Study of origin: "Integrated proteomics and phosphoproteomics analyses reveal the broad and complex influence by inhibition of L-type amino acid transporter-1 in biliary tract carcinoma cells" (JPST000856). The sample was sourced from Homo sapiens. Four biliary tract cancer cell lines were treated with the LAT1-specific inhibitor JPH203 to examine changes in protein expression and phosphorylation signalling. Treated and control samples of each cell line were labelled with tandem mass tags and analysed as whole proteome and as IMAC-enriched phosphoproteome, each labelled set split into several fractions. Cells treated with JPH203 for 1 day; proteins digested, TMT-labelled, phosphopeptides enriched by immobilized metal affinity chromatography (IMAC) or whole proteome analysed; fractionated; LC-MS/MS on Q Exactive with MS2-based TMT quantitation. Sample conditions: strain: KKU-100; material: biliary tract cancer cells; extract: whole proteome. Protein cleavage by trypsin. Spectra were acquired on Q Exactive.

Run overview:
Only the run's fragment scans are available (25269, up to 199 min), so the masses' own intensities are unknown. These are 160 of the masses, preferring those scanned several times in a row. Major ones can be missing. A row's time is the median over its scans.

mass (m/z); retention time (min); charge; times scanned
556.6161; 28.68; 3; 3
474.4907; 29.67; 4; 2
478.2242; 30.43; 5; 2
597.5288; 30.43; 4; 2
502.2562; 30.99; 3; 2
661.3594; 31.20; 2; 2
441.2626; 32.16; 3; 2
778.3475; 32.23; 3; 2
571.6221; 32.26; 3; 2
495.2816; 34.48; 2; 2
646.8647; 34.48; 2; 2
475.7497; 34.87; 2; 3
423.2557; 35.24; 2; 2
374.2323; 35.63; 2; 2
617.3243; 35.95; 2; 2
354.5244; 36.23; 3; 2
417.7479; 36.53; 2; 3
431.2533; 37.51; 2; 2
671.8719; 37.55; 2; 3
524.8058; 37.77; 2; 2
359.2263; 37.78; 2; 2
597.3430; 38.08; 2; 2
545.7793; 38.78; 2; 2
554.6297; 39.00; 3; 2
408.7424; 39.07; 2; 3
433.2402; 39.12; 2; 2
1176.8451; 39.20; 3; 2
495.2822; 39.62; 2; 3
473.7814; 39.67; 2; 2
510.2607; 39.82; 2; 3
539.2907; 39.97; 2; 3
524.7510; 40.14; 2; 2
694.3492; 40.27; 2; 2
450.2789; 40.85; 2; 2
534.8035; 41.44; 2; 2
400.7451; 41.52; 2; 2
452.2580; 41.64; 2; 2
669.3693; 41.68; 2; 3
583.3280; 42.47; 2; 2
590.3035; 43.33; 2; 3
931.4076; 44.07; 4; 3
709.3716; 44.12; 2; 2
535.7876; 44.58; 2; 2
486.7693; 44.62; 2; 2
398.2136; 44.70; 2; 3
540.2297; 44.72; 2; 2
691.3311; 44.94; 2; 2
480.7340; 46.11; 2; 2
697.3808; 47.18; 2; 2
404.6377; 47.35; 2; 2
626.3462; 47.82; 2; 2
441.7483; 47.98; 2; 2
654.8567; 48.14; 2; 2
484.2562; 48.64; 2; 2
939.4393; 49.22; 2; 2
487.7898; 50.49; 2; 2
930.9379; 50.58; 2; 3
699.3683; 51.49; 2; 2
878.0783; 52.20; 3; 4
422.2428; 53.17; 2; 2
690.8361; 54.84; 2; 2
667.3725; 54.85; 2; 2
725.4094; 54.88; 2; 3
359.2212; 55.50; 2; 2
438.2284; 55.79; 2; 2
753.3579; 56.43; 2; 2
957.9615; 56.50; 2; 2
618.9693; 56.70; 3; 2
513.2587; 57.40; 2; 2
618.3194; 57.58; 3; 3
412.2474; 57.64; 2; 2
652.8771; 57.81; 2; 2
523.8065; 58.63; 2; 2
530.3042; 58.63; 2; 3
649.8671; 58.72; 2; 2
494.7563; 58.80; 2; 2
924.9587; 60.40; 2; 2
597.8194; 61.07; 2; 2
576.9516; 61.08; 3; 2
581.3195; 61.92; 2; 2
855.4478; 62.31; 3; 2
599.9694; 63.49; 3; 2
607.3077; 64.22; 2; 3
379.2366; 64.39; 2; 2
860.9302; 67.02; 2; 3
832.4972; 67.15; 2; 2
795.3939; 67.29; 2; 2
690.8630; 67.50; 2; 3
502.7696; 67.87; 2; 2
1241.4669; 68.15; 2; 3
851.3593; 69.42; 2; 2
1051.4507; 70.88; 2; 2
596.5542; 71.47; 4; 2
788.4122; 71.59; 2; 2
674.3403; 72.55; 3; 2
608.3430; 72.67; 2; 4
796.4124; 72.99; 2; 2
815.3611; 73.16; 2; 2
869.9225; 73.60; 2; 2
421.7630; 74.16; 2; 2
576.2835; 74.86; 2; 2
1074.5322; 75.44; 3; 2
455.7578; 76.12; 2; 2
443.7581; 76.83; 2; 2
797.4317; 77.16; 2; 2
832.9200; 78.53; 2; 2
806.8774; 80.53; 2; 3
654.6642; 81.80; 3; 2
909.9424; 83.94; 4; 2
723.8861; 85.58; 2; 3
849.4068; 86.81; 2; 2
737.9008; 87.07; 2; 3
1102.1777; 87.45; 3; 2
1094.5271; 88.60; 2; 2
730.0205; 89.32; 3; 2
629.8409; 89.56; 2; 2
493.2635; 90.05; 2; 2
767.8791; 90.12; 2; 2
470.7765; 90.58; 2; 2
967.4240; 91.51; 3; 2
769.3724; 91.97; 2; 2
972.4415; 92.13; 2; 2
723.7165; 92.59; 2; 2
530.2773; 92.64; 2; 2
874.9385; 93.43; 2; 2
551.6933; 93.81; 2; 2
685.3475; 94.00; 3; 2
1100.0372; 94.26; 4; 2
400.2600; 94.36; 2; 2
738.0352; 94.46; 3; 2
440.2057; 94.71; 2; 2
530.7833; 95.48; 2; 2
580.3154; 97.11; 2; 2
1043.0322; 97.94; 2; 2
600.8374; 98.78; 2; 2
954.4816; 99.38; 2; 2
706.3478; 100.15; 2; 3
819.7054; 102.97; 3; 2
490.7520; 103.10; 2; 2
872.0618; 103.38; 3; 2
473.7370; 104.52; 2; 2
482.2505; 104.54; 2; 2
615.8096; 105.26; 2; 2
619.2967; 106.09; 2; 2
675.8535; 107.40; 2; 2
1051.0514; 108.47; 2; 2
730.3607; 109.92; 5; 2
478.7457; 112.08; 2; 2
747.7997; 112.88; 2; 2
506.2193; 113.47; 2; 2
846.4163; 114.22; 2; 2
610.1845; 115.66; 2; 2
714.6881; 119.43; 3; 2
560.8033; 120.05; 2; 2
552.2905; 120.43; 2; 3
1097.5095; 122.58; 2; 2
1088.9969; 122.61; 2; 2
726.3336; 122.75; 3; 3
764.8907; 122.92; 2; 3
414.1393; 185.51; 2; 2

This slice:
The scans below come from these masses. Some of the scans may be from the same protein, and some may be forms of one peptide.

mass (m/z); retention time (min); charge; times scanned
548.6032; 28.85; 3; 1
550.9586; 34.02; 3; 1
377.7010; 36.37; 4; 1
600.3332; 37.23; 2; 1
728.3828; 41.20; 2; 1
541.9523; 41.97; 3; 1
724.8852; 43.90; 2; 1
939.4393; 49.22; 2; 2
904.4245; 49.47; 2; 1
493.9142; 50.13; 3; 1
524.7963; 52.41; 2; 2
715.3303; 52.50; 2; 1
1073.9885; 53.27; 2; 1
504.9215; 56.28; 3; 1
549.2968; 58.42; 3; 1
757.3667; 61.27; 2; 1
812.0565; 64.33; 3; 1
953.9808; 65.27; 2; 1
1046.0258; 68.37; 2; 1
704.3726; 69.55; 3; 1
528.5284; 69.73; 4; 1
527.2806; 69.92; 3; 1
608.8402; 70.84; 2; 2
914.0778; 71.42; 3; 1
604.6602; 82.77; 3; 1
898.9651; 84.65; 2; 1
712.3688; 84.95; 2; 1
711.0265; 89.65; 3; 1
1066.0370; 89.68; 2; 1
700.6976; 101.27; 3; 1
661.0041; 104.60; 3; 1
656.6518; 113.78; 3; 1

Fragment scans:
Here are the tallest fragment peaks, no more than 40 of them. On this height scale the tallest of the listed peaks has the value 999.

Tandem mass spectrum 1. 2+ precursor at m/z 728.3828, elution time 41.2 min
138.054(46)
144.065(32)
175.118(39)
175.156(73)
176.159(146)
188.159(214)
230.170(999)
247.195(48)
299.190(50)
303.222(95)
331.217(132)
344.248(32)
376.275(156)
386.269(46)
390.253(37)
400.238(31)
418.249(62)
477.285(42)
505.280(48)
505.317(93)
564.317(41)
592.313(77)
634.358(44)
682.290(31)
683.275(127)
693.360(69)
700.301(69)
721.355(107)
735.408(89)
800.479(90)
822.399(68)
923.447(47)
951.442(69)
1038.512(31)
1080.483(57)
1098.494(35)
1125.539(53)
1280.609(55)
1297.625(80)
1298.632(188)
Annotation: {"intact tag": 230.170, "a1": 303.222, "b1": 331.217, "y1": 376.275, "a2": 390.253, "b2-H2O": 400.238, "b2": 418.249, "a3": 477.285, "b3": 505.280, "y2": 505.317, "a4": 564.317, "b4": 592.313, "y3": 634.358, "a5": 693.360, "b5": 721.355, "y4": 735.408, "b6": 822.399, "a7": 923.447, "b7": 951.442, "y7": 1038.512, "b8": 1080.483, "y8": 1125.539}
Peptide call: [+229.1629]-TSSSETEEK[+229.1629] [0.99]
From: CD2-associated protein (CD2AP, Q9Y5K6)

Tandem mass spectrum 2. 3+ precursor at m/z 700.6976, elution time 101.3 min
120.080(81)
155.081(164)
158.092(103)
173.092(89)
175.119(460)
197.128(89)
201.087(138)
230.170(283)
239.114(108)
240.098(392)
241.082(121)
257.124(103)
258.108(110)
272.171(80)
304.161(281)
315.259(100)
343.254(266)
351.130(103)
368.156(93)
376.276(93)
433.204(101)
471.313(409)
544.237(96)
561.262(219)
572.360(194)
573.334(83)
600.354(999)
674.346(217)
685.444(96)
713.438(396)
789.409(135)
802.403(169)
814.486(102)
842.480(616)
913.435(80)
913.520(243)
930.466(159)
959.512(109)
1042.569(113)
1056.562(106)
Annotation: {"y1-NH3": 158.092, "int EA-CO": 173.092, "y1": 175.119, "int EA": 201.087, "intact tag": 230.170, "int QE-H2O": 240.098, "int QQ": 257.124, "int QE": 258.108, "y2": 304.161, "a1": 315.259, "b1": 343.254, "y3": 433.204, "b2": 471.313, "y4-NH3": 544.237, "y4": 561.262, "a3": 572.360, "b3": 600.354, "y5": 674.346, "a4": 685.444, "b4": 713.438, "y6": 802.403, "a5": 814.486, "b5": 842.480, "y7-NH3": 913.435, "b6": 913.520, "y7": 930.466, "b7": 1042.569}
Peptide call: [+229.1629]-LQELEAEQQQIQEER [0.99]
From: A-kinase anchor protein 9 (AKAP9, Q99996)

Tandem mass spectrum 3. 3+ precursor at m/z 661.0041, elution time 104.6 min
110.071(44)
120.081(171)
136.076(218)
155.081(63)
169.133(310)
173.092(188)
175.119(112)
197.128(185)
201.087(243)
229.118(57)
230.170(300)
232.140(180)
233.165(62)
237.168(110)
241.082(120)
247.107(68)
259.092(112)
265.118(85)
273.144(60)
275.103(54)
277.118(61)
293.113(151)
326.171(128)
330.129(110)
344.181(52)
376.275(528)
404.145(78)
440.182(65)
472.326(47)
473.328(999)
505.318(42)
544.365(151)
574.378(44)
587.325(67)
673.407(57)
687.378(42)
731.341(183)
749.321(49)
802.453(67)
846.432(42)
Annotation: nothing assigned
Peptide call: none found

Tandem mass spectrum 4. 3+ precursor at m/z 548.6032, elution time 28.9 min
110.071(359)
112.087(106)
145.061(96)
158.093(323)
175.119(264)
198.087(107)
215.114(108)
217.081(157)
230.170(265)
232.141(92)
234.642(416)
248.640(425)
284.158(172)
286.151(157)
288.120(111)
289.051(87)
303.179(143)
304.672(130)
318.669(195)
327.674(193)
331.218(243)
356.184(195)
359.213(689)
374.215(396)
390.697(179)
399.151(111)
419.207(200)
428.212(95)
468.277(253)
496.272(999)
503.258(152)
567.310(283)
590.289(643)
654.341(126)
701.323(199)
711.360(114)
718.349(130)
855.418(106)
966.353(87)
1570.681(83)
Annotation: {"immonium H": 110.071, "immonium R-NH3": 112.087, "int SG": 145.061, "y1-NH3": 158.093, "y1": 175.119, "y2-NH3": 215.114, "int SE": 217.081, "intact tag": 230.170, "y2": 232.141, "b2++": 248.640, "b3++": 284.158, "y3-NH3": 286.151, "int SEA": 288.120, "y3": 303.179, "b4-H2O++": 318.669, "b4++": 327.674, "a1": 331.218, "b5++": 356.184, "b1": 359.213, "y4": 374.215, "b6-H2O++": 390.697, "b7-H2O++": 419.207, "b7++": 428.212, "a2": 468.277, "b2": 496.272, "y5": 503.258, "b3": 567.310, "y6": 590.289, "b4": 654.341, "y7-NH3": 701.323, "b5": 711.360, "y7": 718.349, "b7": 855.418}
Peptide call: [+229.1629]-EHASGSGAQSEAAGR [0.99]
From: Nuclear mitotic apparatus protein 1 (NUMA1, Q14980)

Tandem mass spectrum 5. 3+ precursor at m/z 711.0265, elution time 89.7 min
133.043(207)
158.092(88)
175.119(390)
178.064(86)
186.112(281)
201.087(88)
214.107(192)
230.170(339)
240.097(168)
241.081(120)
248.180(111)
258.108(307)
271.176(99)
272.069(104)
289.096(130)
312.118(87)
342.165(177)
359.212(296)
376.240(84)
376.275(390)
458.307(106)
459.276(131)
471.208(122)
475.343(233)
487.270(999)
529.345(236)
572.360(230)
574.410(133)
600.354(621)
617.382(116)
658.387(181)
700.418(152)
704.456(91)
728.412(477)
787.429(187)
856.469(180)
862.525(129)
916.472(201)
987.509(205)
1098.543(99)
Annotation: {"immonium C(cam)": 133.043, "y1-NH3": 158.092, "y1": 175.119, "int AE": 201.087, "intact tag": 230.170, "int EAG-H2O": 240.097, "int EAG": 258.108, "y2-NH3": 271.176, "int QC[+57.0215]": 289.096, "b1": 359.212, "y4": 458.307, "a2": 459.276, "b2": 487.270, "y5": 529.345, "a3": 572.360, "b3": 600.354, "y6": 658.387, "a4": 700.418, "b4": 728.412, "y7": 787.429, "b5": 856.469, "y8": 916.472, "y9": 987.509, "y10-NH3": 1098.543}
Peptide call: [+229.1629]-EQLQQC[+57.0215]QAEEEAGLLR [0.99]
From: Isoform 2 of Serine/threonine-protein kinase TAO2 (TAOK2, Q9UL54-2) (or a close relative)

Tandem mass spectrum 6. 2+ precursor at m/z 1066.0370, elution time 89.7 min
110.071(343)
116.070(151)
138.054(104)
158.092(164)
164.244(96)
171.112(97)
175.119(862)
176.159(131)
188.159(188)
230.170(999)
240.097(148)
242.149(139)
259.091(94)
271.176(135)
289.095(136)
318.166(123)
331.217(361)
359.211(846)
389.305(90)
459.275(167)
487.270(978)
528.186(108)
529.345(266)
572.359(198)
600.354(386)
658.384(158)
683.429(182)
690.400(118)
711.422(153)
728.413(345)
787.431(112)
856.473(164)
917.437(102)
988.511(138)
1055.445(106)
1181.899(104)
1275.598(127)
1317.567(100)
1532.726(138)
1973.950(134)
Same neutral mass as scan 5, at another charge and at about the same time. The peaks in common include scan 5's b2, b3, b4, b5, y1, y5, y6 and y7.
Annotation: {"y1-NH3": 158.092, "int GL": 171.112, "y1": 175.119, "intact tag": 230.170, "int QL": 242.149, "int EE": 259.091, "y2-NH3": 271.176, "int QC[+57.0215]": 289.095, "a1": 331.217, "b1": 359.211, "a2": 459.275, "b2": 487.270, "y5": 529.345, "a3": 572.359, "b3": 600.354, "y6": 658.384, "b4": 728.413, "y7": 787.431, "b5": 856.473, "y11": 1275.598}
Peptide call: [+229.1629]-EQLQQC[+57.0215]QAEEEAGLLR [0.99]
From: Isoform 2 of Serine/threonine-protein kinase TAO2 (TAOK2, Q9UL54-2) (or a close relative)

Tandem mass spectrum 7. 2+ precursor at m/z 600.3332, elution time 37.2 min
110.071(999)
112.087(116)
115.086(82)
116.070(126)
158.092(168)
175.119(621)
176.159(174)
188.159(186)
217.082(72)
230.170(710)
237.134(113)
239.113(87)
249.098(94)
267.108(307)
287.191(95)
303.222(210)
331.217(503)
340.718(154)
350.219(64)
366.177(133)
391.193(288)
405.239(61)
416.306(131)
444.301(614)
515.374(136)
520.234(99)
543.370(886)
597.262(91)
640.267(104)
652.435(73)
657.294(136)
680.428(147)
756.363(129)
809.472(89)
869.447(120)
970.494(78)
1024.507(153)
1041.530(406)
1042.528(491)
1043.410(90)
Annotation: {"immonium H": 110.071, "immonium R-NH3": 112.087, "y1-NH3": 158.092, "y1": 175.119, "int ES": 217.082, "intact tag": 230.170, "int VH": 237.134, "int HE-CO": 239.113, "int HE-H2O": 249.098, "int HE": 267.108, "a1": 303.222, "b1": 331.217, "b4++": 340.718, "int IVH": 350.219, "int VHE": 366.177, "y3": 391.193, "b5++": 405.239, "a2": 416.306, "b2": 444.301, "a3": 515.374, "y4": 520.234, "b3": 543.370, "y5-NH3": 640.267, "a4": 652.435, "y5": 657.294, "b4": 680.428, "y6": 756.363, "b5": 809.472, "y7": 869.447}
Peptide call: [+229.1629]-TIVHESER [0.99]
From: COP9 signalosome complex subunit 4 (COPS4, Q9BT78)

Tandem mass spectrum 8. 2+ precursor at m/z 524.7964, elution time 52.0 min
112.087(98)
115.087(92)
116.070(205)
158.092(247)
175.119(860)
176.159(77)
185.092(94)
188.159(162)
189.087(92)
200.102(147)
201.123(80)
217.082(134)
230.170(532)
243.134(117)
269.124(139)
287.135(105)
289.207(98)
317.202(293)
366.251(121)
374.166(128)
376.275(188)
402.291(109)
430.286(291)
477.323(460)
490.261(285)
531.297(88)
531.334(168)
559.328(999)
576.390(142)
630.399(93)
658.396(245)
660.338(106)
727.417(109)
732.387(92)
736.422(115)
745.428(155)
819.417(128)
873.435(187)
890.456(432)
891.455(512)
Annotation: {"immonium R-NH3": 112.087, "y1-NH3": 158.092, "y1": 175.119, "int SE-CO": 189.087, "int SE": 217.082, "intact tag": 230.170, "int LE": 243.134, "y2-NH3": 287.135, "a1": 289.207, "b1": 317.202, "y3-NH3": 374.166, "a2": 402.291, "b2": 430.286, "y4": 490.261, "a3": 531.334, "b3": 559.328, "a4": 630.399, "b4": 658.396, "b5-H2O": 727.417, "y6": 732.387, "b5": 745.428}
Peptide call: [+229.1629]-SLEVSER [0.90]; [+229.1629]-SIEVSER [0.05]
I/L variants: identical fragment masses.
From: cAMP-dependent protein kinase type II-alpha regulatory subunit (PRKAR2A, P13861) (or a close relative)

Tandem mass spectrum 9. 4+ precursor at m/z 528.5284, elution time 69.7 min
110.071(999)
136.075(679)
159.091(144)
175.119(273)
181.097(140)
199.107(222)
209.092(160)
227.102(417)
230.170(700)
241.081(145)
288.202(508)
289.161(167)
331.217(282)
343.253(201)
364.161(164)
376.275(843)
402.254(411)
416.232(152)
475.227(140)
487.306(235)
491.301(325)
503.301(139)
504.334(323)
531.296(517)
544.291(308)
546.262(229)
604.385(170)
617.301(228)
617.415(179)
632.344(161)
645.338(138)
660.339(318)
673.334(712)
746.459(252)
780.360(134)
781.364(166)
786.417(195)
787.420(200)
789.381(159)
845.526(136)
Annotation: {"immonium H": 110.071, "int PE-CO": 199.107, "int PE-H2O": 209.092, "int PE": 227.102, "intact tag": 230.170, "b1": 331.217, "int PEH": 364.161, "y1": 376.275, "b2": 402.254, "y2-NH3": 487.306, "a3": 503.301, "y2": 504.334, "b3": 531.296, "y3": 617.415, "a4": 632.344, "b4": 660.339, "y4": 746.459, "b5": 789.381, "y5": 845.526}
Peptide call: [+229.1629]-TAEEENPEHVEIQK[+229.1629] [0.90]
From: U3 small nucleolar ribonucleoprotein protein MPP10 (MPHOSPH10, O00566)

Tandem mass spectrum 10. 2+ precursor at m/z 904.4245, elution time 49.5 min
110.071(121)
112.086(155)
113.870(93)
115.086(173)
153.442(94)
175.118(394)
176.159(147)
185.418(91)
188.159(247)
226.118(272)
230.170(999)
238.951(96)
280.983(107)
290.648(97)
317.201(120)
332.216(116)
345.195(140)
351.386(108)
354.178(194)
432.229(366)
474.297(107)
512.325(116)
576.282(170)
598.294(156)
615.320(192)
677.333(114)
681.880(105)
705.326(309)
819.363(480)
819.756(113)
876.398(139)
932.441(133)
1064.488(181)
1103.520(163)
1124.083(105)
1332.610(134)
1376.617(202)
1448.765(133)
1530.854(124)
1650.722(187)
Annotation: {"immonium R-NH3": 112.086, "y1": 175.118, "intact tag": 230.170, "b1": 317.201, "int PQQ": 354.178, "b2": 432.229, "b4": 576.282, "y5-NH3": 598.294, "y5": 615.320, "a5": 677.333, "b5": 705.326, "b6": 819.363, "y7": 876.398, "b7": 932.441, "y9": 1103.520, "y12": 1376.617}
Peptide call: [+229.1629]-SDGSENLC[+57.0215]TPQQSR [0.99]
From: Pericentriolar material 1 protein (PCM1, Q15154)

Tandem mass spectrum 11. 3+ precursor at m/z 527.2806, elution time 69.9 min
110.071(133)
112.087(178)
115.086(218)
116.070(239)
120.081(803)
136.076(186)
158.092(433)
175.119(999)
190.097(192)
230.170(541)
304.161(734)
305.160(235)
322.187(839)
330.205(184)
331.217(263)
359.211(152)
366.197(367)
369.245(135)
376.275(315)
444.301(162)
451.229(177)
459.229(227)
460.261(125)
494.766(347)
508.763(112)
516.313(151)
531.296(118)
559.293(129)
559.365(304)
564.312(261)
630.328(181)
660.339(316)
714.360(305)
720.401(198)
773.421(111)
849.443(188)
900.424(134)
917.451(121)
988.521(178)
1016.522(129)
Annotation: {"immonium R-NH3": 112.087, "immonium F": 120.081, "y1-NH3": 158.092, "y1": 175.119, "intact tag": 230.170, "y2": 304.161, "b6++": 460.261, "b2-NH3": 516.313, "b9-NH3++": 630.328}
Peptide call: [+229.1629]-RFVSEAELDER [0.90]
From: PSME3-interacting protein (PSME3IP1, Q9GZU8)

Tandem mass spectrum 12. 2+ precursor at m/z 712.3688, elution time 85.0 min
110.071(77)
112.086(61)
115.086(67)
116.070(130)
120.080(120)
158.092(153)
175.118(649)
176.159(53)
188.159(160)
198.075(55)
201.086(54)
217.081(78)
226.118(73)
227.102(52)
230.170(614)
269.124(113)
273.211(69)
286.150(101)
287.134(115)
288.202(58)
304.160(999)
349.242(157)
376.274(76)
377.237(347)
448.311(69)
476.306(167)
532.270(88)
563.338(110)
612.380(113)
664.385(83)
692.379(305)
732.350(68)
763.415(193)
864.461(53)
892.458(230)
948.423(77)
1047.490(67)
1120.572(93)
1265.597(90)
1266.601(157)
Annotation: {"immonium R-NH3": 112.086, "immonium F": 120.080, "y1-NH3": 158.092, "y1": 175.118, "int EA": 201.086, "int SE": 217.081, "intact tag": 230.170, "y2-H2O": 286.150, "y2-NH3": 287.134, "y2": 304.160, "a1": 349.242, "b1": 377.237, "a2": 448.311, "b2": 476.306, "y4": 532.270, "b3": 563.338, "a4": 664.385, "b4": 692.379, "y6": 732.350, "b5": 763.415, "a6": 864.461, "b6": 892.458, "y8": 948.423, "y9": 1047.490, "b8": 1120.572}
Peptide call: [+229.1629]-FVSEAELDER [0.99]
From: PSME3-interacting protein (PSME3IP1, Q9GZU8)

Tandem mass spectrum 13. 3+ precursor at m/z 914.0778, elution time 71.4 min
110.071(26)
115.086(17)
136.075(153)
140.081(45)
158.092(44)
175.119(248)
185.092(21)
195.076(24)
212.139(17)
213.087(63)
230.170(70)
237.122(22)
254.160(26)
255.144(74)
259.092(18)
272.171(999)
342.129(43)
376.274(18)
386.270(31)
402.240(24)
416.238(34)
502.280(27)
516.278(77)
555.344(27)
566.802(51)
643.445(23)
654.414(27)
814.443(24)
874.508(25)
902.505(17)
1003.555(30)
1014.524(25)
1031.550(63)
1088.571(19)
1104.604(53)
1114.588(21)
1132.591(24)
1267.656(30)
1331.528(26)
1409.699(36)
Annotation: {"immonium Y": 136.075, "y1-NH3": 158.092, "y1": 175.119, "int PD-CO": 185.092, "int PD": 213.087, "intact tag": 230.170, "y2-H2O": 254.160, "y2-NH3": 255.144, "int EE": 259.092, "y2": 272.171, "int PDE": 342.129, "b1": 386.270, "b5++": 416.238, "b7++": 516.278, "b3-NH3": 555.344, "b8++": 566.802, "b4-NH3": 654.414, "b5-NH3": 814.443, "a6": 874.508, "b6": 902.505, "a7": 1003.555, "b7-NH3": 1014.524, "b7": 1031.550, "a8": 1104.604, "b8-H2O": 1114.588, "b8": 1132.591, "y11": 1331.528, "b10": 1409.699}
Peptide call: [+229.1629]-RVSVC[+57.0215]AETYNPDEEEEDTDPR [0.90]
From: cAMP-dependent protein kinase type II-alpha regulatory subunit (PRKAR2A, P13861)

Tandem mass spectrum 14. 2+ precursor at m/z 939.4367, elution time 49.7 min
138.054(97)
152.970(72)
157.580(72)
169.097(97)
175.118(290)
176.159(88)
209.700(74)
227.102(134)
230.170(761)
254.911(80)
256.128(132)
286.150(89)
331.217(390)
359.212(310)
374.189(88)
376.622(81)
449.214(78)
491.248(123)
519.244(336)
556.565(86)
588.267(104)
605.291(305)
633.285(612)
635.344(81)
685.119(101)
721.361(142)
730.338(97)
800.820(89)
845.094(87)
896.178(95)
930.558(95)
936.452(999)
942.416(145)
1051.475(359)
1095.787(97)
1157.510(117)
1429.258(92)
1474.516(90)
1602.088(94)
Annotation: {"int PA": 169.097, "y1": 175.118, "intact tag": 230.170, "int PAS": 256.128, "y2-NH3": 286.150, "a1": 331.217, "b1": 359.212, "y3-NH3": 449.214, "a2": 491.248, "b2": 519.244, "a3": 605.291, "b3": 633.285, "y6": 721.361, "b4": 730.338, "y8": 936.452, "b6": 942.416, "y9": 1051.475, "b8": 1157.510}
Peptide call: [+229.1629]-EC[+57.0215]NPPN[+0.9840]SQPASYQR [0.99]
From: Peptidyl-prolyl cis-trans isomerase G (PPIG, Q13427)

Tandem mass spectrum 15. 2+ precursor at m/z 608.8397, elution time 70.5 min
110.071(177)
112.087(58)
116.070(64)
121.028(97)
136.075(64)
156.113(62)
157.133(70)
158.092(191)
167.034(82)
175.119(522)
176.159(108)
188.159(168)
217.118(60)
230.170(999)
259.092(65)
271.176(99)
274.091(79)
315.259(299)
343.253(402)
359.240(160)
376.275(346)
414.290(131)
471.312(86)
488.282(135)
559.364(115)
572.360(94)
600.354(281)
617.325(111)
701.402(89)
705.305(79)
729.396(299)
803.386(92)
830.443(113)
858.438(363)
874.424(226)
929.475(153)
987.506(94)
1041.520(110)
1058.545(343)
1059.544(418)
Annotation: {"immonium R-NH3": 112.087, "y1-NH3": 158.092, "y1": 175.119, "intact tag": 230.170, "int EE": 259.092, "y2-NH3": 271.176, "a1": 315.259, "b1": 343.253, "y3": 359.240, "b2": 414.290, "b3": 471.312, "y4": 488.282, "a4": 572.360, "b4": 600.354, "y5": 617.325, "a5": 701.402, "b5": 729.396, "y7": 803.386, "a6": 830.443, "b6": 858.438, "y8": 874.424, "b7": 929.475}
Peptide call: [+229.1629]-LAGEEEALR [0.99]
From: RanBP-type and C3HC4-type zinc finger-containing protein 1 (RBCK1, Q9BYM8)

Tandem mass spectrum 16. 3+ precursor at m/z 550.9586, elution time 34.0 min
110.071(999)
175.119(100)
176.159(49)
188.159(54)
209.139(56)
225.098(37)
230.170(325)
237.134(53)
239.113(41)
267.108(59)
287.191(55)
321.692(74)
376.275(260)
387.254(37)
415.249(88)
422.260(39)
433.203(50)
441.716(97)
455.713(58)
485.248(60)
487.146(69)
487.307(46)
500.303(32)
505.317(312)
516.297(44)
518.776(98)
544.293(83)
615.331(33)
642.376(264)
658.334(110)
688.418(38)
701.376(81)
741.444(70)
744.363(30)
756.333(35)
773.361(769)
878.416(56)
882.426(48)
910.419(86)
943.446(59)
Annotation: {"immonium H": 110.071, "int HV-CO": 209.139, "intact tag": 230.170, "int HV": 237.134, "int HE-CO": 239.113, "int HE": 267.108, "b1": 287.191, "y3++": 321.692, "y1": 376.275, "a2": 387.254, "b2": 415.249, "b6++": 455.713, "y2-H2O": 487.307, "y2": 505.317, "a3": 516.297, "b3": 544.293, "y3": 642.376, "b4": 658.334, "y4": 741.444, "b5-NH3": 756.333, "b5": 773.361, "a6": 882.426, "b6": 910.419}
Peptide call: [+229.1629]-GQENDHVHEK[+229.1629] [0.99]
From: Peptidyl-prolyl cis-trans isomerase G (PPIG, Q13427)

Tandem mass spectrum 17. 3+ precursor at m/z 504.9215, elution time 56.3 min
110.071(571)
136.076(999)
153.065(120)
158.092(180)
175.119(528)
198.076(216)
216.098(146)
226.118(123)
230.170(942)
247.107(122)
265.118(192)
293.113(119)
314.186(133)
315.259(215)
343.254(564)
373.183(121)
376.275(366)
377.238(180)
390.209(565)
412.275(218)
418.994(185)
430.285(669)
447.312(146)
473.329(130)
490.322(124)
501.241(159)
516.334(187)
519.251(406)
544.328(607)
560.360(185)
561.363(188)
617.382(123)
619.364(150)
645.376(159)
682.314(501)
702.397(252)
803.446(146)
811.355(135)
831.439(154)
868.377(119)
Annotation: {"immonium Y": 136.076, "y1-NH3": 158.092, "y1": 175.119, "int NT": 216.098, "intact tag": 230.170, "int EY-CO": 265.118, "int EY": 293.113, "a1": 315.259, "b1": 343.254, "y3-NH3": 373.183, "y3": 390.209, "b2-H2O": 412.275, "b2": 430.285, "y4-H2O": 501.241, "a3": 516.334, "y4": 519.251, "b3": 544.328, "a4": 617.382, "b4": 645.376, "y5": 682.314, "b5": 702.397, "a6": 803.446, "y6": 811.355, "b6": 831.439, "y7": 868.377}
Peptide call: [+229.1629]-LSNTGEYESQR [0.99]
From: Isoform 2 of Probable thioesterase PNKD (PNKD, Q8N490-2)

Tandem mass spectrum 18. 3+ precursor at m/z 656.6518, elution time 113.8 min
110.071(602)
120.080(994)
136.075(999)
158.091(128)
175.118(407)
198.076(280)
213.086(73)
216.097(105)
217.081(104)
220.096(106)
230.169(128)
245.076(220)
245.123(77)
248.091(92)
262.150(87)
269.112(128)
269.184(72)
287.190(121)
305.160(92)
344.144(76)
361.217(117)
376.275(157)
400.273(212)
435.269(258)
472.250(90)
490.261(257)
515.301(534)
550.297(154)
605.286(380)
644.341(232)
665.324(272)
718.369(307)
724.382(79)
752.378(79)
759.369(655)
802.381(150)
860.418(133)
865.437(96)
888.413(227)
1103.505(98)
Annotation: {"immonium F": 120.080, "y1-NH3": 158.091, "y1": 175.118, "int TN": 216.097, "int DE-CO": 217.081, "intact tag": 230.169, "int DE": 245.076, "y2-NH3": 245.123, "y2": 262.150, "b1": 287.190, "int DEV": 344.144, "y3": 361.217, "b2": 400.273, "y4-H2O": 472.250, "y4": 490.261, "b3": 515.301, "y5": 605.286, "b4": 644.341, "y6": 718.369, "b5": 759.369, "a6": 860.418, "y7": 865.437, "b6": 888.413, "b8": 1103.505}
Peptide call: [+229.1629]-GLDEDETNFLDEVSR [0.99]
From: PSME3-interacting protein (PSME3IP1, Q9GZU8)

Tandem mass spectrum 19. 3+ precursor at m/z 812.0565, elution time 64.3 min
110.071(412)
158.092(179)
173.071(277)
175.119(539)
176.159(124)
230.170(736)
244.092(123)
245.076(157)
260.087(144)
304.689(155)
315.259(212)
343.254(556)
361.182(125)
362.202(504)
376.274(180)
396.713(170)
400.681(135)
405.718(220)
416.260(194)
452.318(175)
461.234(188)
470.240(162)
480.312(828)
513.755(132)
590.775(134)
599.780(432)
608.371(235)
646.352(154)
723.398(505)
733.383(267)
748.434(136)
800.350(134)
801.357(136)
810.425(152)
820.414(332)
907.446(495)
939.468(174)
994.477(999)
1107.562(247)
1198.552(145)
Annotation: {"immonium H": 110.071, "y1-NH3": 158.092, "y1": 175.119, "intact tag": 230.170, "int QD": 244.092, "int DE": 245.076, "int SGD": 260.087, "b3++": 304.689, "a1": 315.259, "b1": 343.254, "b4++": 362.202, "b5-H2O++": 396.713, "b5++": 405.718, "y3": 416.260, "a2": 452.318, "b6-H2O++": 461.234, "b6++": 470.240, "b2": 480.312, "b7++": 513.755, "b9-H2O++": 590.775, "b9++": 599.780, "b3": 608.371, "y5": 646.352, "b4": 723.398, "y6": 733.383, "b5": 810.425, "y7": 820.414, "y8": 907.446, "b6": 939.468, "y9": 994.477, "y10": 1107.562, "b9": 1198.552}
Peptide call: [+229.1629]-IHQDSESGDELSSSSTEQIR [0.99]
From: Rho GTPase-activating protein 12 (ARHGAP12, Q8IWW6)

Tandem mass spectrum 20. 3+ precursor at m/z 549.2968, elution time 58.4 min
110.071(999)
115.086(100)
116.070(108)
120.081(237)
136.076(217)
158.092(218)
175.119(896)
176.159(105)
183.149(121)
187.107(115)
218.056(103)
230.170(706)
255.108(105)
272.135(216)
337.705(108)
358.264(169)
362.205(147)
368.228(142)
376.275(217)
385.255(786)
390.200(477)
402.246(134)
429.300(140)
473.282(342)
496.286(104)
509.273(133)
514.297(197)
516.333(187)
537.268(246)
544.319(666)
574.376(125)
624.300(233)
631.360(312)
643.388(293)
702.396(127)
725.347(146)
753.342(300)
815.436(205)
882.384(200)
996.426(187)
Annotation: {"y1-NH3": 158.092, "y1": 175.119, "intact tag": 230.170, "y2-NH3": 272.135, "y3": 402.246, "b2": 429.300, "y4": 473.282, "b3": 516.333, "y5": 544.319, "b4": 631.360, "y6": 643.388, "b5": 702.396, "y8": 815.436}
Peptide call: K[+229.1629]ASDAEGDVAALNR [0.90]; [+229.1629]-KASDAEGDVAALNR [0.05]
Localization is not certain.
From: Isoform 2 of Tropomyosin alpha-4 chain (TPM4, P67936-2)

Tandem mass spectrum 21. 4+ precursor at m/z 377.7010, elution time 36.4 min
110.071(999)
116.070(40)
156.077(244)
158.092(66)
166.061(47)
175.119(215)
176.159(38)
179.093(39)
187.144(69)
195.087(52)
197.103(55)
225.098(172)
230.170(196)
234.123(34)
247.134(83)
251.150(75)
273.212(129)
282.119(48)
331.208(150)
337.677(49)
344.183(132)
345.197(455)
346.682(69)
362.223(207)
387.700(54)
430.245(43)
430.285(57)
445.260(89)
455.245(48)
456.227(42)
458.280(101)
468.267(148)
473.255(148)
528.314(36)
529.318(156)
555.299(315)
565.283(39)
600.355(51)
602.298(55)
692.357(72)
Annotation: {"immonium H": 110.071, "y1-NH3": 158.092, "y1": 175.119, "int HG": 195.087, "int HS-CO": 197.103, "int HS": 225.098, "intact tag": 230.170, "int LH": 251.150, "int SHG": 282.119, "y3": 331.208, "y6-H2O++": 337.677, "int ETL": 344.183, "b1": 345.197, "y6++": 346.682, "a2": 445.260, "b2-H2O": 455.245, "b2-NH3": 456.227, "y4": 468.267, "b2": 473.255, "y5": 555.299, "b3": 602.298, "y6": 692.357}
Peptide call: [+229.1629]-DQETLHSHGVR [0.99]
From: RanBP-type and C3HC4-type zinc finger-containing protein 1 (RBCK1, Q9BYM8)

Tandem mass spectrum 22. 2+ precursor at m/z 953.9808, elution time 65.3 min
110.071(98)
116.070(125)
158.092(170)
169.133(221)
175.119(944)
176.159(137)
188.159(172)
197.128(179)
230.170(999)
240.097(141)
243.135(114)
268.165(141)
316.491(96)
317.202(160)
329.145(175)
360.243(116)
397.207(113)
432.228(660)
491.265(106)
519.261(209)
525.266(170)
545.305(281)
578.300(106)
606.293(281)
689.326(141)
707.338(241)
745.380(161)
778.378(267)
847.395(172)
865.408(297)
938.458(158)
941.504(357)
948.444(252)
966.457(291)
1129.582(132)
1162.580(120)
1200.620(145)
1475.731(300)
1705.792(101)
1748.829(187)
Annotation: {"y1-NH3": 158.092, "int PV-CO": 169.133, "y1": 175.119, "int PV": 197.128, "intact tag": 230.170, "int IE": 243.135, "int PVA": 268.165, "b1": 317.202, "int AEQ": 329.145, "int PVAE": 397.207, "b2": 432.228, "a3": 491.265, "b3": 519.261, "int PVAEQ": 525.266, "y4": 545.305, "a4": 578.300, "b4": 606.293, "b5-H2O": 689.326, "b5": 707.338, "y6": 745.380, "b6": 778.378, "b7-H2O": 847.395, "b7": 865.408, "a8": 938.458, "y8": 941.504, "b8-H2O": 948.444, "b8": 966.457, "y10": 1129.582, "b10": 1162.580, "y11": 1200.620, "y14": 1475.731}
Peptide call: [+229.1629]-SDSSTASTPVAEQIER [0.99]
From: Drebrin (DBN1, Q16643)

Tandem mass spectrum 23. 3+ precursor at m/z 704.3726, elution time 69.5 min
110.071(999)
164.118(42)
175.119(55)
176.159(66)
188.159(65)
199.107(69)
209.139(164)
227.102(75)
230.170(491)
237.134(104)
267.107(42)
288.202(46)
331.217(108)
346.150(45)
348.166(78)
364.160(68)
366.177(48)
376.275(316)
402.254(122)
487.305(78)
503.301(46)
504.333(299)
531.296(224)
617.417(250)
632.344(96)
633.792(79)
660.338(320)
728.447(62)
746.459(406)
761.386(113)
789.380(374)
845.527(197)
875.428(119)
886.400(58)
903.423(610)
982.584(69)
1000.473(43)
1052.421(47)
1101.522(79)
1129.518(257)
The same neutral mass as scan 9, in a different charge state and at about the same time. The peaks in common include that scan's b3, b4, b5, y1, y2, y3, y4 and y5.
Annotation: {"immonium H": 110.071, "int PE-CO": 199.107, "int HV-CO": 209.139, "int PE": 227.102, "intact tag": 230.170, "int HV": 237.134, "int EH": 267.107, "b1": 331.217, "int PEH-H2O": 346.150, "int EHV-H2O": 348.166, "int PEH": 364.160, "int EHV": 366.177, "y1": 376.275, "b2": 402.254, "y2-NH3": 487.305, "a3": 503.301, "y2": 504.333, "b3": 531.296, "y3": 617.417, "a4": 632.344, "b9++": 633.792, "b4": 660.338, "y4-H2O": 728.447, "y4": 746.459, "a5": 761.386, "b5": 789.380, "y5": 845.527, "a6": 875.428, "b6-NH3": 886.400, "b6": 903.423, "y6": 982.584, "b7": 1000.473, "a8": 1101.522, "b8": 1129.518}
Peptide call: [+229.1629]-TAEEENPEHVEIQK[+229.1629] [0.99]
From: U3 small nucleolar ribonucleoprotein protein MPP10 (MPHOSPH10, O00566)

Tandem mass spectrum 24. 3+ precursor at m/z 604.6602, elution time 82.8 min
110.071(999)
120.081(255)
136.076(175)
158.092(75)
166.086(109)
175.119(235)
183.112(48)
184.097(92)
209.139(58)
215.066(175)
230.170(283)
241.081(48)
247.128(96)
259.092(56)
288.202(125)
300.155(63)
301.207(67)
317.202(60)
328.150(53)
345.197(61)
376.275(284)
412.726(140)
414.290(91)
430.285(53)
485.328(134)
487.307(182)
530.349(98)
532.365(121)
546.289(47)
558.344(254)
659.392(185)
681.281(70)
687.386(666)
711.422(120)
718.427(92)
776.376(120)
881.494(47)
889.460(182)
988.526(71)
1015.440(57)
Annotation: {"immonium H": 110.071, "y1-NH3": 158.092, "y1": 175.119, "intact tag": 230.170, "int EE-H2O": 241.081, "int EE": 259.092, "y2": 288.202, "b1": 317.202, "b6++": 412.726, "b2": 430.285, "b3": 487.307, "a4": 530.349, "y4": 546.289, "b4": 558.344, "a5": 659.392, "b5": 687.386, "y6": 776.376, "y7": 889.460, "y8": 988.526}
Peptide call: [+229.1629]-SLGAEHVITEEELR [0.99]
From: Enoyl-[acyl-carrier-protein] reductase, mitochondrial (MECR, Q9BV79)

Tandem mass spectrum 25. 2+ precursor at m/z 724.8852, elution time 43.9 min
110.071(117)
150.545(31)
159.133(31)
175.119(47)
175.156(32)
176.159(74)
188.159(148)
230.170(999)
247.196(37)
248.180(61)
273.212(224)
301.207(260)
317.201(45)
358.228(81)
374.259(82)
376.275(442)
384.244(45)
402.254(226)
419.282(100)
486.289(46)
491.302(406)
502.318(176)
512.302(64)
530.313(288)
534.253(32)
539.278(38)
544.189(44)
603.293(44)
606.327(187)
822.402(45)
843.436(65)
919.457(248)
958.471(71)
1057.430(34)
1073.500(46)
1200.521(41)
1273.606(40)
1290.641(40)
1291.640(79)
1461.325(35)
Annotation: {"intact tag": 230.170, "a1": 273.212, "b1": 301.207, "a2": 374.259, "y1": 376.275, "b2-H2O": 384.244, "b2": 402.254, "y2": 491.302, "a3": 502.318, "b3-H2O": 512.302, "b3": 530.313, "int PSEN[+0.9840]D": 544.189, "y3": 606.327, "y5": 822.402, "b6": 843.436, "y6": 919.457, "b7": 958.471, "b8": 1073.500}
Peptide call: [+229.1629]-ATQPSEN[+0.9840]DK[+229.1629] [0.99]
From: A-kinase anchor protein 9 (AKAP9, Q99996)

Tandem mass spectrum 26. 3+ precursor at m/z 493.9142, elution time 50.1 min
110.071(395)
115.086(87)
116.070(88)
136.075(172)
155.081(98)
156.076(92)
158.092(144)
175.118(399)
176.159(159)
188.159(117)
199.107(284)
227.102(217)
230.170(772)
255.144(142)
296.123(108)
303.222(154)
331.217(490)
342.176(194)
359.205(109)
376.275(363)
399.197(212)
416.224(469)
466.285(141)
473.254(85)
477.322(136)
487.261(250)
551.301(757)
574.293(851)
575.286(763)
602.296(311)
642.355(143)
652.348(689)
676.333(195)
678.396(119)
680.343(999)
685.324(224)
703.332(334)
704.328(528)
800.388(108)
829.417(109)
Annotation: {"immonium Y": 136.075, "int GP": 155.081, "y1-NH3": 158.092, "y1": 175.118, "int EP-CO": 199.107, "int EP": 227.102, "intact tag": 230.170, "a1": 303.222, "b1": 331.217, "y3-NH3": 342.176, "y3": 359.205, "y4-NH3": 399.197, "y4": 416.224, "a2": 466.285, "y5": 487.261, "b3": 551.301, "y6": 574.293, "a4": 652.348, "b4": 680.343, "y7-H2O": 685.324, "y7": 703.332, "y8": 800.388}
Peptide call: [+229.1629]-TYGEPESAGPSR [0.99]
From: Emerin (EMD, P50402)

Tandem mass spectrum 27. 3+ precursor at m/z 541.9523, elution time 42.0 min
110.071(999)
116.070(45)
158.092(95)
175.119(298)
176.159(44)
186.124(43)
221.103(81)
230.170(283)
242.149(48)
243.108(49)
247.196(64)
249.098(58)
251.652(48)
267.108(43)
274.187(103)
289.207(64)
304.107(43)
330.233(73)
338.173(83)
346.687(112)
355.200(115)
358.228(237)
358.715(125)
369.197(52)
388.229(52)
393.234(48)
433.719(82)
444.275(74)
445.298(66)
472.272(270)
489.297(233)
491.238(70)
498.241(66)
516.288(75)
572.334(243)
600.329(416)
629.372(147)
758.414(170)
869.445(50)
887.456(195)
Annotation: {"immonium H": 110.071, "y1-NH3": 158.092, "y1": 175.119, "intact tag": 230.170, "int LQ": 242.149, "int NQ": 243.108, "int HE-H2O": 249.098, "int HE": 267.108, "y2": 274.187, "a1": 330.233, "b1": 358.228, "b4++": 369.197, "y3": 388.229, "b5++": 433.719, "a2": 444.275, "b2": 472.272, "b6++": 498.241, "y4": 516.288, "a3": 572.334, "b3": 600.329, "y5": 629.372, "y6": 758.414, "y7-H2O": 869.445, "y7": 887.456}
Peptide call: [+229.1629]-QNQHEELQNVR [0.99]
From: Atlastin-2 (ATL2, Q8NHH9)

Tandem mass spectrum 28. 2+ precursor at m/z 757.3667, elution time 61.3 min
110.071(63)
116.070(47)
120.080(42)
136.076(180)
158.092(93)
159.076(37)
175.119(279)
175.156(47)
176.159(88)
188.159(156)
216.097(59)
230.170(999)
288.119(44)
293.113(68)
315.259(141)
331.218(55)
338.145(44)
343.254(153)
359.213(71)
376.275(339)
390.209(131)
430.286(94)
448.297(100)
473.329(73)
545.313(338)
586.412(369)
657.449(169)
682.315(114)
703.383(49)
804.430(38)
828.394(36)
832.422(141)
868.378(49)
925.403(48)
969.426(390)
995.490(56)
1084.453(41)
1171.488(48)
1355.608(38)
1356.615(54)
Compared with scan 17, the neutral mass is about 0.98 Da heavier. Recurring here: that scan's b1, b2, y1, y3, y5 and y7. Moved by the same mass: scan 17's b3 to 545.313, b5 to 703.383, b6 to 832.422.
Annotation: {"immonium Y": 136.076, "y1-NH3": 158.092, "int TG": 159.076, "y1": 175.119, "int SQ": 216.097, "intact tag": 230.170, "int TGE": 288.119, "int EY": 293.113, "a1": 315.259, "b1": 343.254, "y3": 390.209, "b2": 430.286, "b3": 545.313, "y5": 682.315, "b5": 703.383, "a6": 804.430, "b6": 832.422, "y7": 868.378, "y8": 969.426, "b7": 995.490, "y9": 1084.453, "y10": 1171.488}
Peptide call: [+229.1629]-LSN[+0.9840]TGEYESQR [0.99]
From: Isoform 2 of Probable thioesterase PNKD (PNKD, Q8N490-2)

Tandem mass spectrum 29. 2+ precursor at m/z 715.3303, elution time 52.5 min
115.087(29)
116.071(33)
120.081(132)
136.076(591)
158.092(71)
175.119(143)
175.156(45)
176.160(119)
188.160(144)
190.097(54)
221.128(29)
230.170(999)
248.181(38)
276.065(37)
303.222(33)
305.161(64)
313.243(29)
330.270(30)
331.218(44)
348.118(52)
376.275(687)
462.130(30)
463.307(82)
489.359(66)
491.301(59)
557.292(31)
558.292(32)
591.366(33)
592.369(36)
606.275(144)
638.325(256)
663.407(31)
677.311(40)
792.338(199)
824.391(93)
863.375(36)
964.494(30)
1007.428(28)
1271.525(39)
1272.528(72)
Annotation: {"immonium F": 120.081, "y1-NH3": 158.092, "y1": 175.119, "intact tag": 230.170, "a1": 303.222, "y2-NH3": 305.161, "b1": 331.218, "int C[+57.0215]DAD": 462.130, "b3": 606.275, "y6": 638.325, "b4": 677.311, "b5": 792.338, "y8": 824.391, "b6": 863.375, "b8": 1007.428}
Peptide call: [+229.1629]-TC[+57.0215]DADASGTFR [0.99]
From: Telomerase protein component 1 (TEP1, Q99973)

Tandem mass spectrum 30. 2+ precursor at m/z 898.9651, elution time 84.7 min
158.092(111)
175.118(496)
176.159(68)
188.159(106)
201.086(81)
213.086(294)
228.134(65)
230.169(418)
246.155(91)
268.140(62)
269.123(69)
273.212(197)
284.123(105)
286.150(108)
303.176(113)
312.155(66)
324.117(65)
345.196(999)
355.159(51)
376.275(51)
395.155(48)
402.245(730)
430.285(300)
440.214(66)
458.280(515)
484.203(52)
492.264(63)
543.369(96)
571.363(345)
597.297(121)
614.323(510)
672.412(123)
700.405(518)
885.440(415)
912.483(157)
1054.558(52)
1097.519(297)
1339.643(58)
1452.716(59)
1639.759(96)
Annotation: {"y1-NH3": 158.092, "y1": 175.118, "int AE": 201.086, "int PD": 213.086, "int VQ": 228.134, "intact tag": 230.169, "int PDA": 284.123, "y2-NH3": 286.150, "y2": 303.176, "int PDV": 312.155, "b1": 345.196, "int PDAA": 355.159, "y3": 402.245, "a2": 430.285, "int PDVQ": 440.214, "b2": 458.280, "int PDAAE": 484.203, "a3": 543.369, "b3": 571.363, "y5-NH3": 597.297, "y5": 614.323, "a4": 672.412, "b4": 700.405, "y8": 885.440, "b6": 912.483, "b8": 1054.558, "y10": 1097.519, "y12": 1339.643, "y13": 1452.716}
Peptide call: [+229.1629]-DILEPDAAEPDVQR [0.99]
From: Gasdermin-D (GSDMD, P57764)

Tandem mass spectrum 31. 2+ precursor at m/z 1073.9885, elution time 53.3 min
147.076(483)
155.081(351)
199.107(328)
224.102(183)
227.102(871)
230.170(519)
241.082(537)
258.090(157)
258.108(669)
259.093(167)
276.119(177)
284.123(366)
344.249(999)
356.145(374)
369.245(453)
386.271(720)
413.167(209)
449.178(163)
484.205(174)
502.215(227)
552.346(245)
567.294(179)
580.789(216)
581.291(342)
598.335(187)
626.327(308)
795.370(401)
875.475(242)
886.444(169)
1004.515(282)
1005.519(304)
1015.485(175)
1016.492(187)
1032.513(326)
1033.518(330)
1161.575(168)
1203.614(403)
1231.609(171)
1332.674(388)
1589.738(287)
Annotation: {"y1": 147.076, "intact tag": 230.170, "y2-H2O": 258.108, "y2-NH3": 259.093, "y2": 276.119, "int GPE": 284.123, "int PEE": 356.145, "b1": 386.271, "int GPEE": 413.167, "y4-H2O": 484.205, "y4": 502.215, "b3-NH3": 626.327, "b5-NH3": 886.444, "a6": 1004.515, "a6 isotope": 1005.519, "b6-NH3": 1015.485, "b6-NH3 isotope": 1016.492, "b6": 1032.513, "b6 isotope": 1033.518, "a8": 1203.614, "b8": 1231.609}
Peptide call: [+229.1629]-RPC[+57.0215]PYEQAQGGDGPEEQ [0.90]
From: Protein unc-93 homolog B1 (UNC93B1, Q9H1C4)

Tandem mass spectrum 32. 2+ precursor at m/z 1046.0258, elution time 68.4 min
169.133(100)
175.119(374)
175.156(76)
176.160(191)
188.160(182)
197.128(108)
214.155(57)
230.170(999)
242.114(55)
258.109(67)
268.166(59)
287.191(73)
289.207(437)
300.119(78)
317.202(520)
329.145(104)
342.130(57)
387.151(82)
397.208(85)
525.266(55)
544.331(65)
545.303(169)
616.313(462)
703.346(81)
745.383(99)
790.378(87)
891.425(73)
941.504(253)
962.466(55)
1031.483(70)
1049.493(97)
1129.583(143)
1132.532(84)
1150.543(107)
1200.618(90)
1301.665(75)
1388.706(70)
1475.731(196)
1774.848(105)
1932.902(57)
Against scan 22, the neutral mass is about 184.09 Da heavier. Shared peaks include scan 22's b1, y1, y4, y6, y8, y10, y11 and y14. Shifted by that mass: scan 22's b2 to 616.313 (b4 here), b3 to 703.346 (b5 here), b4 to 790.378 (b6 here), b5 to 891.425 (b7 here), b6 to 962.466 (b8 here).
Annotation: {"int PV-CO": 169.133, "y1": 175.119, "int PV": 197.128, "intact tag": 230.170, "int EQ": 258.109, "int PVA": 268.166, "a1": 289.207, "int PSD": 300.119, "b1": 317.202, "int AEQ": 329.145, "int PSDS": 387.151, "int PVAE": 397.208, "int PVAEQ": 525.266, "y4": 545.303, "b4": 616.313, "b5": 703.346, "y6": 745.383, "b6": 790.378, "b7": 891.425, "y8": 941.504, "b8": 962.466, "b9-H2O": 1031.483, "b9": 1049.493, "y10": 1129.583, "b10-H2O": 1132.532, "b10": 1150.543, "y11": 1200.618, "y12": 1301.665, "y13": 1388.706, "y14": 1475.731, "y17": 1774.848}
Peptide call: [+229.1629]-SPSDSSTASTPVAEQIER [0.99]
From: Drebrin (DBN1, Q16643)

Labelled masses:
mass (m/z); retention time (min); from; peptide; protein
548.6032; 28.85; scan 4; [+229.1629]-EHASGSGAQSEAAGR; NUMA1
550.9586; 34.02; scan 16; [+229.1629]-GQENDHVHEK[+229.1629]; PPIG
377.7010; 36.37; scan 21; [+229.1629]-DQETLHSHGVR; RBCK1
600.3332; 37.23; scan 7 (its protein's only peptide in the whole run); [+229.1629]-TIVHESER; COPS4 (rests on one peptide)
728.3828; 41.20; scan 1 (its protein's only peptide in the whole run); [+229.1629]-TSSSETEEK[+229.1629]; CD2AP (rests on one peptide)
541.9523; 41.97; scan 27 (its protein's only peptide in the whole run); [+229.1629]-QNQHEELQNVR; ATL2 (rests on one peptide)
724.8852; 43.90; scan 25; [+229.1629]-ATQPSEN[+0.9840]DK[+229.1629]; AKAP9
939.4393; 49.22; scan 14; [+229.1629]-EC[+57.0215]NPPN[+0.9840]SQPASYQR; PPIG
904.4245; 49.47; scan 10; [+229.1629]-SDGSENLC[+57.0215]TPQQSR; PCM1
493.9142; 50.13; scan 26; [+229.1629]-TYGEPESAGPSR; EMD
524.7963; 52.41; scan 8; [+229.1629]-SLEVSER; PRKAR2A (or a close relative)
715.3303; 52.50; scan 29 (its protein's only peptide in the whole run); [+229.1629]-TC[+57.0215]DADASGTFR; TEP1 (rests on one peptide)
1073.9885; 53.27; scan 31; [+229.1629]-RPC[+57.0215]PYEQAQGGDGPEEQ; UNC93B1
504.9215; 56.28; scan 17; [+229.1629]-LSNTGEYESQR; PNKD
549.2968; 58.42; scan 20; K[+229.1629]ASDAEGDVAALNR (site uncertain); TPM4
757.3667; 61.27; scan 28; [+229.1629]-LSN[+0.9840]TGEYESQR; PNKD
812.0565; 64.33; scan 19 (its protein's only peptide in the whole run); [+229.1629]-IHQDSESGDELSSSSTEQIR; ARHGAP12 (rests on one peptide)
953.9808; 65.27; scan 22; [+229.1629]-SDSSTASTPVAEQIER; DBN1
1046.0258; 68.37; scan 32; [+229.1629]-SPSDSSTASTPVAEQIER; DBN1
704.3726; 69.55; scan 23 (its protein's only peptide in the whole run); [+229.1629]-TAEEENPEHVEIQK[+229.1629]; MPHOSPH10 (rests on one peptide)
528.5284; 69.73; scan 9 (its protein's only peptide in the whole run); [+229.1629]-TAEEENPEHVEIQK[+229.1629]; MPHOSPH10 (rests on one peptide)
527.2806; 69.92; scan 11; [+229.1629]-RFVSEAELDER; PSME3IP1
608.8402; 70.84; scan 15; [+229.1629]-LAGEEEALR; RBCK1
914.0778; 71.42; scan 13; [+229.1629]-RVSVC[+57.0215]AETYNPDEEEEDTDPR; PRKAR2A
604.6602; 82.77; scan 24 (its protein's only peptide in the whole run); [+229.1629]-SLGAEHVITEEELR; MECR (rests on one peptide)
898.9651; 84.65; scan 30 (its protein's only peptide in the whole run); [+229.1629]-DILEPDAAEPDVQR; GSDMD (rests on one peptide)
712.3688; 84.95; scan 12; [+229.1629]-FVSEAELDER; PSME3IP1
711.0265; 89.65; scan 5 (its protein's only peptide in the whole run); [+229.1629]-EQLQQC[+57.0215]QAEEEAGLLR; TAOK2 (or a close relative) (rests on one peptide)
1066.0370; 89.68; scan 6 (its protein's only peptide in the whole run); [+229.1629]-EQLQQC[+57.0215]QAEEEAGLLR; TAOK2 (or a close relative) (rests on one peptide)
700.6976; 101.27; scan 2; [+229.1629]-LQELEAEQQQIQEER; AKAP9
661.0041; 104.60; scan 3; unassigned; -
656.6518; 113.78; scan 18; [+229.1629]-GLDEDETNFLDEVSR; PSME3IP1

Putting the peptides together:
- Scans 2 and 25: 2 peptides of A-kinase anchor protein 9 (AKAP9, Q99996). These scans cover residues 1086-1094 and 1959-1973 of its 3907 residues.
- Scans 8 and 13: 2 peptides of cAMP-dependent protein kinase type II-alpha regulatory subunit (PRKAR2A, P13861). These scans cover residues 97-117 and 264-270 of its 404 residues. 1 of the peptides could also come from a close relative.
- Scans 11, 12 and 18: 3 peptides of PSME3-interacting protein (PSME3IP1, Q9GZU8). These scans cover residues 14-24 and 81-95 of its 254 residues.
- Scans 14 and 16: 2 peptides of Peptidyl-prolyl cis-trans isomerase G (PPIG, Q13427). These scans cover residues 309-322 and 727-736 of its 754 residues.
- Scans 15 and 21: 2 peptides of RanBP-type and C3HC4-type zinc finger-containing protein 1 (RBCK1, Q9BYM8). These scans cover residues 110-120 and 240-248 of its 510 residues.
- Scans 22 and 32: 2 peptides of Drebrin (DBN1, Q16643). These scans cover residues 337-354 of its 649 residues.